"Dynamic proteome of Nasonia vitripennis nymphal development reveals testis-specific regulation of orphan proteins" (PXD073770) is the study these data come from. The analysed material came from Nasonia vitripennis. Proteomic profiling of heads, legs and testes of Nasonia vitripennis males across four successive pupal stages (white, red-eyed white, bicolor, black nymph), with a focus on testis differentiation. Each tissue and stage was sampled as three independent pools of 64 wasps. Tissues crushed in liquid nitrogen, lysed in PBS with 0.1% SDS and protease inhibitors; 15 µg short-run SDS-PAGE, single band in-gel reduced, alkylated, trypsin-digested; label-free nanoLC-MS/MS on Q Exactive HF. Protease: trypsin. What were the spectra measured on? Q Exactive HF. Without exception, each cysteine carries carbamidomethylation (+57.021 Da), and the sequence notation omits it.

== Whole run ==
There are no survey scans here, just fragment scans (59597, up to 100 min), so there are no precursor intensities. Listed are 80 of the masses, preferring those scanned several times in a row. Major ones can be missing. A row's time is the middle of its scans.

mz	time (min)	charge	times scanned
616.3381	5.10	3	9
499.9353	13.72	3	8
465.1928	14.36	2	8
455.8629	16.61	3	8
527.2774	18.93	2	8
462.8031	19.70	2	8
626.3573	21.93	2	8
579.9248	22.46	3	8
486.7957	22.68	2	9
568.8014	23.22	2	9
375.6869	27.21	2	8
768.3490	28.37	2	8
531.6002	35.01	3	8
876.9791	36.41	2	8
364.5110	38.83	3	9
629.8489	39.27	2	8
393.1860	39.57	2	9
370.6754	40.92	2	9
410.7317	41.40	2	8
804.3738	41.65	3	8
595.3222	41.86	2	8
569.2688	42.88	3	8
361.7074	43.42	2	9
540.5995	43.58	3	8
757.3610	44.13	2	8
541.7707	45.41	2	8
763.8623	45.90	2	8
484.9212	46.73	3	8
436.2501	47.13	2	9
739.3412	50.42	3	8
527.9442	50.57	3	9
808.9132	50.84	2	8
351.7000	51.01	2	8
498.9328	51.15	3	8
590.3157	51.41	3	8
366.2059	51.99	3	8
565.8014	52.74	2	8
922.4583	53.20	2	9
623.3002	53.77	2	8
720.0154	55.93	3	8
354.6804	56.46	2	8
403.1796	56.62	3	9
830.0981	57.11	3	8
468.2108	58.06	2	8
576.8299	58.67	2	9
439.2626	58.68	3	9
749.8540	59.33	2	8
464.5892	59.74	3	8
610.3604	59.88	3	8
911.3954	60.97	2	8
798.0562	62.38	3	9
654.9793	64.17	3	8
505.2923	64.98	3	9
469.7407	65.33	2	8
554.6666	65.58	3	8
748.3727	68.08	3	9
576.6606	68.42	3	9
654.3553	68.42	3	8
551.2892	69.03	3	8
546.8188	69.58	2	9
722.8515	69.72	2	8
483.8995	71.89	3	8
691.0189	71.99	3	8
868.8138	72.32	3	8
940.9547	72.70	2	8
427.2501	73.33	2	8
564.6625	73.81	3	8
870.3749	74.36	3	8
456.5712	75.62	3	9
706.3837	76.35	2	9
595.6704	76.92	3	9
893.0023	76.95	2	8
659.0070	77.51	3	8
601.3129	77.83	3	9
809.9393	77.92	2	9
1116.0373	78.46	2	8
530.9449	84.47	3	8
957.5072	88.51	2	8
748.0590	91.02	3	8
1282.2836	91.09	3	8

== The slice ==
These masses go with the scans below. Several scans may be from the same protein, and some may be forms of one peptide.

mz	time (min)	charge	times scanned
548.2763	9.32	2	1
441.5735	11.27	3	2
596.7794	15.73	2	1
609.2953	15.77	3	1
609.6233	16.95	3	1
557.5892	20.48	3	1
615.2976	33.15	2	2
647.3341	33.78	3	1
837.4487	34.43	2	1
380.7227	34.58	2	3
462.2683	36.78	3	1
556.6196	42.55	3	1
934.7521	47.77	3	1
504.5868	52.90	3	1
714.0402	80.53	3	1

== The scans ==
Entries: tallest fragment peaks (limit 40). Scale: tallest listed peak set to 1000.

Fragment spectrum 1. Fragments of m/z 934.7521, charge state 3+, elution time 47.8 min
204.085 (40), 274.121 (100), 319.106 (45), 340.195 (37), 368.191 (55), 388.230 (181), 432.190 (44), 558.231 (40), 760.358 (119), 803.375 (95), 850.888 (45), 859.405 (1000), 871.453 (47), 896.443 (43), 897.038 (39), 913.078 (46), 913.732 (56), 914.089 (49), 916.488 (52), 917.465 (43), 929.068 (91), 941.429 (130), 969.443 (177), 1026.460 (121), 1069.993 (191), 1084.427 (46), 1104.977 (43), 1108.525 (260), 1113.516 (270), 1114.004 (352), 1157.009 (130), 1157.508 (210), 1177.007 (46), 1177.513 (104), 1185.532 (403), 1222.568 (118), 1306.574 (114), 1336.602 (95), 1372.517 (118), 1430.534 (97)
Sequence: LGGGM(+15.99)GSSSNGYPTGRPNEYGGWDVNR selected as M+1 90%
Source protein: K Homology domain-containing protein (A0A7M7G4H1)
Assigned peaks:
388.230: y3
803.375: y7
1306.574: y11
760.358: y13²⁺
859.405: y15²⁺
969.443: y17²⁺
1026.460: y18²⁺
1069.993: y19²⁺
1113.516: y20²⁺
1157.009: y21²⁺
1185.532: y22²⁺
432.190: b5
1084.427: b12
850.888: y15-NH3²⁺
1104.977: y20-NH3²⁺
1177.007: y22-NH3²⁺
368.191: b5-CH4SO
558.231: b7-H2O
913.078: p-CH4SO³⁺
319.106: internal GGGM(+15.99)
1157.508: y21²⁺ isotope
1177.513: y22-NH3²⁺ isotope

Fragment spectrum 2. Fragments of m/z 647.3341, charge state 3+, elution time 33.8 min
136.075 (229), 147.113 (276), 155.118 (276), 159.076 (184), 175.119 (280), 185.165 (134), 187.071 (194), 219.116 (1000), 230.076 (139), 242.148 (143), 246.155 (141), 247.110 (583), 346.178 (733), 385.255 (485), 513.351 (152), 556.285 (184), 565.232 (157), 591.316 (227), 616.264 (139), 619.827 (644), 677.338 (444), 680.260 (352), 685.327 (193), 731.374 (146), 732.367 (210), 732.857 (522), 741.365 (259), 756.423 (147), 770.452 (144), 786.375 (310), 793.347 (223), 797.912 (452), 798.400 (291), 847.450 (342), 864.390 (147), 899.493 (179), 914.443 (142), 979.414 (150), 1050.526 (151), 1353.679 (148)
Sequence: M(+15.99)VVIQDGPGQEQEKPLR 99%
Source protein: K Homology domain-containing protein (A0A7M7G4H1)
Assigned peaks:
175.119: y1
385.255: y3
513.351: y4
770.452: y6
899.493: y7
591.316: y10²⁺
619.827: y11²⁺
1353.679: y12
677.338: y12²⁺
741.365: y13²⁺
797.912: y14²⁺
847.450: y15²⁺
247.110: b2
346.178: b3
732.367: y13-H2O²⁺
732.857: y13-NH3²⁺
685.327: b6-NH3
219.116: a2
242.148: internal IQ

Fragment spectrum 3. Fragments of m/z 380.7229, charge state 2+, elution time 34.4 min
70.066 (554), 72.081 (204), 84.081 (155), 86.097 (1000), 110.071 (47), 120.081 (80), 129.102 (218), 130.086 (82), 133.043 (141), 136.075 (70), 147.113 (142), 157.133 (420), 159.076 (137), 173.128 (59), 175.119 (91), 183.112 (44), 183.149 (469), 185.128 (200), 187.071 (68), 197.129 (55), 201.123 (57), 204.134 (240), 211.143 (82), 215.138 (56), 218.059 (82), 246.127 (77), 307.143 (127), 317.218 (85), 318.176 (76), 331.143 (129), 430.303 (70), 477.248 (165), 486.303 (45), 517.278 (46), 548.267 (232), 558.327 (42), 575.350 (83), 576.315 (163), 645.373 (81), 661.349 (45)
Sequence: CGIIIGK 90%
Source protein: K Homology domain-containing protein (A0A7M7G4H1)
Assigned peaks:
147.113: y1
204.134: y2
317.218: y3
430.303: y4
218.059: b2
331.143: b3
129.102: y1-H2O
130.086: y1-NH3
133.043: a1
84.081: imm. K-NH3
86.097: imm. L/I

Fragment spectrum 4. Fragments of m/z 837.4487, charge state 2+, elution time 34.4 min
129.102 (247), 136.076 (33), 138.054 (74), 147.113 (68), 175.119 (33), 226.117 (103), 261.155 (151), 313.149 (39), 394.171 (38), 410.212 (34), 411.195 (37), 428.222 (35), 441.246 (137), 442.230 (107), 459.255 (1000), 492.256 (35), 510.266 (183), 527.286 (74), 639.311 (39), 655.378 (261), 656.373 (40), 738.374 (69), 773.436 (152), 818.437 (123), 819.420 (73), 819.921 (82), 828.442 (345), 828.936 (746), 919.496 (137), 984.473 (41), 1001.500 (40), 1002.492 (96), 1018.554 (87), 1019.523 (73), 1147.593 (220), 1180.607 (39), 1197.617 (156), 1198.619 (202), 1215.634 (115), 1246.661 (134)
Sequence: QGNKVEVTYPVPTNK 99%
Source protein: K Homology domain-containing protein (A0A7M7G4H1)
Assigned peaks:
147.113: y1
261.155: y2
459.255: y4
655.378: y6
818.437: y7
919.496: y8
1018.554: y9
1147.593: y10
1246.661: y11
428.222: b4
527.286: b5
1019.523: b9
510.266: b9²⁺
1215.634: b11
129.102: y1-H2O
441.246: y4-H2O
442.230: y4-NH3
410.212: b4-H2O
411.195: b4-NH3
639.311: b6-NH3
738.374: b7-NH3
1001.500: b9-H2O
1002.492: b9-NH3
1197.617: b11-H2O
1198.619: b11-NH3
828.442: p-H2O²⁺
828.936: p-NH3²⁺
313.149: internal PTN
136.076: imm. Y

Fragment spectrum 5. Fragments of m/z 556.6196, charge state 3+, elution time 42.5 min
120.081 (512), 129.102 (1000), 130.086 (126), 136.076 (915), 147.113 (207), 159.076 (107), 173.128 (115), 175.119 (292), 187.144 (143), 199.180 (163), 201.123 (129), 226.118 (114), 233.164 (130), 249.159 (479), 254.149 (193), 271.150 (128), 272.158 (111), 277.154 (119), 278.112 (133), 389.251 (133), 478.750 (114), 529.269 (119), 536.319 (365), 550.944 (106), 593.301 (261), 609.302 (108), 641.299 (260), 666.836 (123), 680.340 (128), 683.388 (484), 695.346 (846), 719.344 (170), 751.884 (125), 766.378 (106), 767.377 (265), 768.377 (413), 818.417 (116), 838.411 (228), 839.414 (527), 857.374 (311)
Sequence: RNPGTDTDKFFTIR 99%
Source protein: K Homology domain-containing protein (A0A7M7G4H1)
Assigned peaks:
175.119: y1
389.251: y3
536.319: y4
683.388: y5
271.150: b2
641.299: b6
857.374: b8
550.944: p-NH3³⁺
120.081: imm. F

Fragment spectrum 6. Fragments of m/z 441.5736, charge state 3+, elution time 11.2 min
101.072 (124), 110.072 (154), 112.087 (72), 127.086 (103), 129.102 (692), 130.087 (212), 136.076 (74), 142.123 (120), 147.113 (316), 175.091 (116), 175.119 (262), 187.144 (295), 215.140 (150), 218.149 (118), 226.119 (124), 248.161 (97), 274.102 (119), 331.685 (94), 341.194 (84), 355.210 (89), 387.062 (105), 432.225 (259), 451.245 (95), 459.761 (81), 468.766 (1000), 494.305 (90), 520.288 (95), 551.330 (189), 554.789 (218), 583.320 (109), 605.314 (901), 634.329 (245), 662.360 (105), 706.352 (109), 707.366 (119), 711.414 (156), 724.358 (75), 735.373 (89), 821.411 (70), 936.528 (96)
Sequence: ITGDPQKVEHAK 99%
Source protein: K Homology domain-containing protein (A0A7M7G4H1)
Assigned peaks:
147.113: y1
218.149: y2
355.210: y3
583.320: y5
711.414: y6
936.528: y8
468.766: y8²⁺
554.789: y10²⁺
605.314: y11²⁺
215.140: b2
129.102: y1-H2O
130.087: y1-NH3
459.761: y8-H2O²⁺
187.144: a2
226.119: internal PQ
274.102: internal TGD
101.072: imm. Q
110.072: imm. H

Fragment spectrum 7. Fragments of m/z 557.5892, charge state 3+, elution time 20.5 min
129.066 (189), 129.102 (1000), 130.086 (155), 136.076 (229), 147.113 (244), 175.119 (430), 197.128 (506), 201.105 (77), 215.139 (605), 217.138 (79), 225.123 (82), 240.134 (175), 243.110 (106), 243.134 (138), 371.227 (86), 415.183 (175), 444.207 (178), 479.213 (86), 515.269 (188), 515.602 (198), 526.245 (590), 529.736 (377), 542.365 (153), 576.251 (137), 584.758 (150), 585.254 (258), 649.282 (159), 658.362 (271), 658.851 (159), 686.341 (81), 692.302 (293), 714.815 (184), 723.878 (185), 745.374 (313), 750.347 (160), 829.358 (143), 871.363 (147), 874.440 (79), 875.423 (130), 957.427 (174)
Sequence: EINQQTGAHCELDR 90%
Source protein: K Homology domain-containing protein (A0A7M7G4H1)
Assigned peaks:
175.119: y1
692.302: y5
829.358: y6
415.183: y6²⁺
957.427: y8
479.213: y8²⁺
529.736: y9²⁺
714.815: y12²⁺
243.134: b2
584.758: y10-H2O²⁺
585.254: y10-NH3²⁺
649.282: y11-NH3²⁺
225.123: b2-H2O
215.139: a2

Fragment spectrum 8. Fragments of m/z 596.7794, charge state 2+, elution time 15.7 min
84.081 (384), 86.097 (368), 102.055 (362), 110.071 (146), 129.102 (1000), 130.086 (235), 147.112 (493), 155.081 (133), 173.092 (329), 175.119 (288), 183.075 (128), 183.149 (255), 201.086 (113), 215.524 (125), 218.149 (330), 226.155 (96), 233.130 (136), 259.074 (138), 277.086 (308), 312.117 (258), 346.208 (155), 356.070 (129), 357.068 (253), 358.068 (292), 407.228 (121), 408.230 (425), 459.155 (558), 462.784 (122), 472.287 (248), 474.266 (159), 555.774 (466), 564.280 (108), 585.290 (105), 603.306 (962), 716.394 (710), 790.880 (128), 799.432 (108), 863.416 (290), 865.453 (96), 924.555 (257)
Sequence: EAEM(+15.99)IEQQAK 99%
Source protein: K Homology domain-containing protein (A0A7M7G4H1)
Assigned peaks:
147.112: y1
218.149: y2
346.208: y3
474.266: y4
603.306: y5
716.394: y6
863.416: y7
201.086: b2
129.102: y1-H2O
130.086: y1-NH3
799.432: y7-CH4SO
183.075: b2-H2O
312.117: b3-H2O
459.155: b4-H2O
102.055: a1
173.092: a2
259.074: internal EM(+15.99)-H2O
277.086: internal EM(+15.99)
84.081: imm. K-NH3
86.097: imm. L/I

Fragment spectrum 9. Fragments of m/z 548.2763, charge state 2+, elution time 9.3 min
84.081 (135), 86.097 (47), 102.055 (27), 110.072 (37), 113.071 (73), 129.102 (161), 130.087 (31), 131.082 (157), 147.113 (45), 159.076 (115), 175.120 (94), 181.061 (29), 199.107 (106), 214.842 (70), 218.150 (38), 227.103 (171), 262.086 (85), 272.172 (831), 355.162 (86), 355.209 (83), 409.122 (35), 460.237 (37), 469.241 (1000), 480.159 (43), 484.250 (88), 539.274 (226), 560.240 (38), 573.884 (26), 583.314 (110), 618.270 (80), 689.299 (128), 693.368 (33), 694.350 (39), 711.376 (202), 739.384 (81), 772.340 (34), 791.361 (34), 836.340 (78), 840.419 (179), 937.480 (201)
Sequence: GTPEQVEHAK 99%
Source protein: K Homology domain-containing protein (A0A7M7G4H1)
Assigned peaks:
147.113: y1
218.150: y2
355.209: y3
484.250: y4
583.314: y5
711.376: y6
840.419: y7
937.480: y8
469.241: y8²⁺
159.076: b2
129.102: y1-H2O
130.087: y1-NH3
693.368: y6-H2O
694.350: y6-NH3
460.237: y8-H2O²⁺
131.082: a2
539.274: p-H2O²⁺
199.107: internal TP
227.103: internal PE
355.162: internal PEQ
84.081: imm. K-NH3
102.055: imm. E
110.072: imm. H
Further peaks fit a co-eluting peptide: NM(+15.99)M(+15.99)AACDPR/2 at m/z 549.21, with y1 175.120, b2 262.086, y2 272.172, b3 409.122, b4 480.159, y6 689.299, y7 836.340

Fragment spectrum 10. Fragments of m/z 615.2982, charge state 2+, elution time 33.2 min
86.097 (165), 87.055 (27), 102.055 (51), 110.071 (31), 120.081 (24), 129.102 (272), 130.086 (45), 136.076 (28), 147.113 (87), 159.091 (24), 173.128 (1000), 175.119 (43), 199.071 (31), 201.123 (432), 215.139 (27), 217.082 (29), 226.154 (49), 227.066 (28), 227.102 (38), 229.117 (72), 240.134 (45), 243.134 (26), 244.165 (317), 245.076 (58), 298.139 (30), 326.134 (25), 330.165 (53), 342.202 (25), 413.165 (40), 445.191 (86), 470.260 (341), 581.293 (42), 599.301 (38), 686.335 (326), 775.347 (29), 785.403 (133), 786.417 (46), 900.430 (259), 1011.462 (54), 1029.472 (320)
Sequence: SLEDVSEPEPK 99%
Source protein: K Homology domain-containing protein (A0A7M7G4H1)
Assigned peaks:
147.113: y1
244.165: y2
470.260: y4
599.301: y5
686.335: y6
785.403: y7
900.430: y8
1029.472: y9
201.123: b2
330.165: b3
445.191: b4
129.102: y1-H2O
130.086: y1-NH3
226.154: y2-H2O
581.293: y5-H2O
1011.462: y9-H2O
173.128: a2
199.071: internal SE-H2O
215.139: internal LE-CO
217.082: internal SE
227.066: internal ED-H2O
227.102: internal EP
243.134: internal LE
245.076: internal ED
86.097: imm. L/I
102.055: imm. E

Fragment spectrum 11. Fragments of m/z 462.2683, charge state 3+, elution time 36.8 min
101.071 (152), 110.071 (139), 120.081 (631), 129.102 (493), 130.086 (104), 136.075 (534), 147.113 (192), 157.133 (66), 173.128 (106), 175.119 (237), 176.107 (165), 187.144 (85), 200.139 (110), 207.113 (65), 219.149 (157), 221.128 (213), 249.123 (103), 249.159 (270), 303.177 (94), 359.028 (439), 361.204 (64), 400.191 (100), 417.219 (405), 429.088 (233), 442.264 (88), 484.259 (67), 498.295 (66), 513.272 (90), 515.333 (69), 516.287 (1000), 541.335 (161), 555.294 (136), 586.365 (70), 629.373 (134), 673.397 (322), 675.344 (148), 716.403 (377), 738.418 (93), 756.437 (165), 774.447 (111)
Sequence: AKELVQSIVNQR 99%
Source protein: K Homology domain-containing protein (A0A7M7G4H1)
Assigned peaks:
175.119: y1
303.177: y2
417.219: y3
516.287: y4
629.373: y5
716.403: y6
200.139: b2
442.264: b4
541.335: b5
400.191: y3-NH3
738.418: b7-H2O
101.071: imm. Q

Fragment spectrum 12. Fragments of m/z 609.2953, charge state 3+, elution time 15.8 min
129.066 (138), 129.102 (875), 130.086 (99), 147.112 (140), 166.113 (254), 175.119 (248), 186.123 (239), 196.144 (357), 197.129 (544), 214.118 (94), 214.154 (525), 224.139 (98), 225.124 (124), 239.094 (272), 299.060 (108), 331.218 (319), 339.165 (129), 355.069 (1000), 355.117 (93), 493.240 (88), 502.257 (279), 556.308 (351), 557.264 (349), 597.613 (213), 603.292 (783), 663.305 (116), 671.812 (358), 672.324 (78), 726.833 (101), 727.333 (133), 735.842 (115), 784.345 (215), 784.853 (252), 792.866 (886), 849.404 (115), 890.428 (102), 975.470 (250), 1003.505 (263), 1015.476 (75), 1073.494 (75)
Sequence: QINQQTGAHCELDRR 99%
Source protein: K Homology domain-containing protein (A0A7M7G4H1)
Assigned peaks:
175.119: y1
331.218: y2
166.113: y2²⁺
493.240: y7²⁺
557.264: y9²⁺
671.812: y11²⁺
735.842: y12²⁺
792.866: y13²⁺
849.404: y14²⁺
663.305: y11-NH3²⁺
726.833: y12-H2O²⁺
727.333: y12-NH3²⁺
784.345: y13-NH3²⁺
224.139: b2-H2O
225.124: b2-NH3
339.165: b3-NH3
214.154: a2
603.292: p-H2O³⁺
129.066: internal GA
784.853: y13-NH3²⁺ isotope

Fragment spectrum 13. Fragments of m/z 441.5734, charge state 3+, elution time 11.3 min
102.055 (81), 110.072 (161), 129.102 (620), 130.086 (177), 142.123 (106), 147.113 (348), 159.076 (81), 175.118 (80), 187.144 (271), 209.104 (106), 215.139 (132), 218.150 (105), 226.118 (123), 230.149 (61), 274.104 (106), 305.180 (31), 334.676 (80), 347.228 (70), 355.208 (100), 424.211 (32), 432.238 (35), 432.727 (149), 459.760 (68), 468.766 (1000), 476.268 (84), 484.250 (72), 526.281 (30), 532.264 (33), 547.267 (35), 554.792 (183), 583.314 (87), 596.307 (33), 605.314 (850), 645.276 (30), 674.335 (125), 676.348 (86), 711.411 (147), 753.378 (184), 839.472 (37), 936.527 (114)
Same precursor as scan 6 and at about the same time. Shared peaks include that scan's y2, y3, y5, y6, y8, y8²⁺, y10²⁺ and y11²⁺.
Sequence: ITGDPQKVEHAK 99%
Source protein: K Homology domain-containing protein (A0A7M7G4H1)
Assigned peaks:
147.113: y1
218.150: y2
355.208: y3
583.314: y5
711.411: y6
936.527: y8
468.766: y8²⁺
526.281: y9²⁺
554.792: y10²⁺
605.314: y11²⁺
215.139: b2
129.102: y1-H2O
130.086: y1-NH3
459.760: y8-H2O²⁺
596.307: y11-H2O²⁺
187.144: a2
159.076: internal TG
209.104: internal HA
226.118: internal PQ
274.104: internal TGD
102.055: imm. E
110.072: imm. H

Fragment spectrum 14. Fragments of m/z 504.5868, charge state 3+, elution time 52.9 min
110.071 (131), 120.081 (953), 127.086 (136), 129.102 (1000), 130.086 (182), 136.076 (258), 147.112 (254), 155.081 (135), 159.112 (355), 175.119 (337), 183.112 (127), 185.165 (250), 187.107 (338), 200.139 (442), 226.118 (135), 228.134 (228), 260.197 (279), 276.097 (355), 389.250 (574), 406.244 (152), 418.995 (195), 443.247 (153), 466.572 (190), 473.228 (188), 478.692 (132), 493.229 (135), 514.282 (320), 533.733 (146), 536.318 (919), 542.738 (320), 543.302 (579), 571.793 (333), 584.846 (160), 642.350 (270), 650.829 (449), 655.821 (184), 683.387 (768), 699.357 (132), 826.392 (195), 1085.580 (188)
Relative to scan 5, this peptide measures about 156.10 Da lighter. The peaks in common include scan 5's y1, y3, y4 and y5.
Sequence: NPGTDTDKFFTIR 99%
Source protein: K Homology domain-containing protein (A0A7M7G4H1)
Assigned peaks:
175.119: y1
389.250: y3
536.318: y4
683.387: y5
406.244: y6²⁺
514.282: y8²⁺
571.793: y9²⁺
650.829: y11²⁺
699.357: y12²⁺
466.572: y12³⁺
120.081: imm. F

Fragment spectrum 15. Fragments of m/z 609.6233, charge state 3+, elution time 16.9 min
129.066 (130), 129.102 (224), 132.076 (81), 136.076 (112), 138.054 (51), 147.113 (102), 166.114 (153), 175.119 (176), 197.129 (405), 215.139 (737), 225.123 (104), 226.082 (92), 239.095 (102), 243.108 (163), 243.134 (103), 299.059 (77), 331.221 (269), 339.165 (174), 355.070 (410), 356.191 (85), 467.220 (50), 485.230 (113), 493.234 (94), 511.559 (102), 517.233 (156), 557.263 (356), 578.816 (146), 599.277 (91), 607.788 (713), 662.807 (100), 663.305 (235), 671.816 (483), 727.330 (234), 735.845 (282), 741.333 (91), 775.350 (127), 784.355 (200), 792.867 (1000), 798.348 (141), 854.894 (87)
Relative to scan 7, this peptide measures about 156.10 Da heavier. Shared peaks include scan 7's b2 and y1. Moved by the same mass, divided by the ion's charge: that scan's y6²⁺ to 493.234 (y7²⁺ here), y8²⁺ to 557.263 (y9²⁺ here), y9²⁺ to 607.788 (y10²⁺ here), y12²⁺ to 792.867 (y13²⁺ here).
Sequence: EINQQTGAHCELDRR 99%
Source protein: K Homology domain-containing protein (A0A7M7G4H1)
Assigned peaks:
175.119: y1
331.221: y2
166.114: y2²⁺
493.234: y7²⁺
557.263: y9²⁺
607.788: y10²⁺
671.816: y11²⁺
735.845: y12²⁺
792.867: y13²⁺
243.134: b2
485.230: b4
599.277: y10-NH3²⁺
662.807: y11-H2O²⁺
663.305: y11-NH3²⁺
727.330: y12-NH3²⁺
784.355: y13-NH3²⁺
225.123: b2-H2O
339.165: b3-H2O
467.220: b4-H2O
215.139: a2
129.066: internal GA
243.108: internal NQ
356.191: internal INQ

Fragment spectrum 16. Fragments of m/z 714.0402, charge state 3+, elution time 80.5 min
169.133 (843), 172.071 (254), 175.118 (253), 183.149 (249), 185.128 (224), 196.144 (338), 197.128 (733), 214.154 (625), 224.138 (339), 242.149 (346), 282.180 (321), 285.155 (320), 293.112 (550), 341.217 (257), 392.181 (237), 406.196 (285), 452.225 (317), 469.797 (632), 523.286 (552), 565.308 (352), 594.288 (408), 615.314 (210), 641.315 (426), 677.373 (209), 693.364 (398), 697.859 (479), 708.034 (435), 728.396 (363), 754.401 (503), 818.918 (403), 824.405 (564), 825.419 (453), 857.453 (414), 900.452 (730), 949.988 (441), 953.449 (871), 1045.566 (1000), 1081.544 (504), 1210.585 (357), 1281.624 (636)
Sequence: QLVYELIAEKEMQLYNR 99%
Source protein: K Homology domain-containing protein (A0A7M7G4H1)
Assigned peaks:
175.118: y1
452.225: y3
565.308: y4
693.364: y5
824.405: y6
953.449: y7
1081.544: y8
1210.585: y9
1281.624: y10
641.315: y10²⁺
697.859: y11²⁺
754.401: y12²⁺
818.918: y13²⁺
900.452: y14²⁺
949.988: y15²⁺
242.149: b2
341.217: b3
224.138: b2-H2O
615.314: b5-H2O
728.396: b6-H2O
214.154: a2
708.034: p-H2O³⁺
185.128: internal IA
293.112: internal YE
392.181: internal VYE
406.196: internal YEL

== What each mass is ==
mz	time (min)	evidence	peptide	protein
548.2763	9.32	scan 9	GTPEQVEHAK	K Homology domain-containing protein (A0A7M7G4H1)
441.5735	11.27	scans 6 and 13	ITGDPQKVEHAK	K Homology domain-containing protein (A0A7M7G4H1)
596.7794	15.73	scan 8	EAEM(+15.99)IEQQAK	K Homology domain-containing protein (A0A7M7G4H1)
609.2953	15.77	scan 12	QINQQTGAHCELDRR	K Homology domain-containing protein (A0A7M7G4H1)
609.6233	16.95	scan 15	EINQQTGAHCELDRR	K Homology domain-containing protein (A0A7M7G4H1)
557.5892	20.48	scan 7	EINQQTGAHCELDR	K Homology domain-containing protein (A0A7M7G4H1)
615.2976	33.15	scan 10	SLEDVSEPEPK	K Homology domain-containing protein (A0A7M7G4H1)
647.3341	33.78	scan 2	M(+15.99)VVIQDGPGQEQEKPLR	K Homology domain-containing protein (A0A7M7G4H1)
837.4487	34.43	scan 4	QGNKVEVTYPVPTNK	K Homology domain-containing protein (A0A7M7G4H1)
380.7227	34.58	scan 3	CGIIIGK	K Homology domain-containing protein (A0A7M7G4H1)
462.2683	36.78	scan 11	AKELVQSIVNQR	K Homology domain-containing protein (A0A7M7G4H1)
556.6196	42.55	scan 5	RNPGTDTDKFFTIR	K Homology domain-containing protein (A0A7M7G4H1)
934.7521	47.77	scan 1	LGGGM(+15.99)GSSSNGYPTGRPNEYGGWDVNR selected as M+1	K Homology domain-containing protein (A0A7M7G4H1)
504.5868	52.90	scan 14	NPGTDTDKFFTIR	K Homology domain-containing protein (A0A7M7G4H1)
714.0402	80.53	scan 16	QLVYELIAEKEMQLYNR	K Homology domain-containing protein (A0A7M7G4H1)

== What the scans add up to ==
- Scans 1, 2, 3, 4, 5, 6, 7, 8, 9, 10, 11, 12, 13, 14, 15 and 16: 15 peptides of K Homology domain-containing protein (A0A7M7G4H1). These scans cover residues 51-61, 153-164, 233-278, 338-344, 351-388, 395-436, 450-464 and 571-580 of its 767 residues.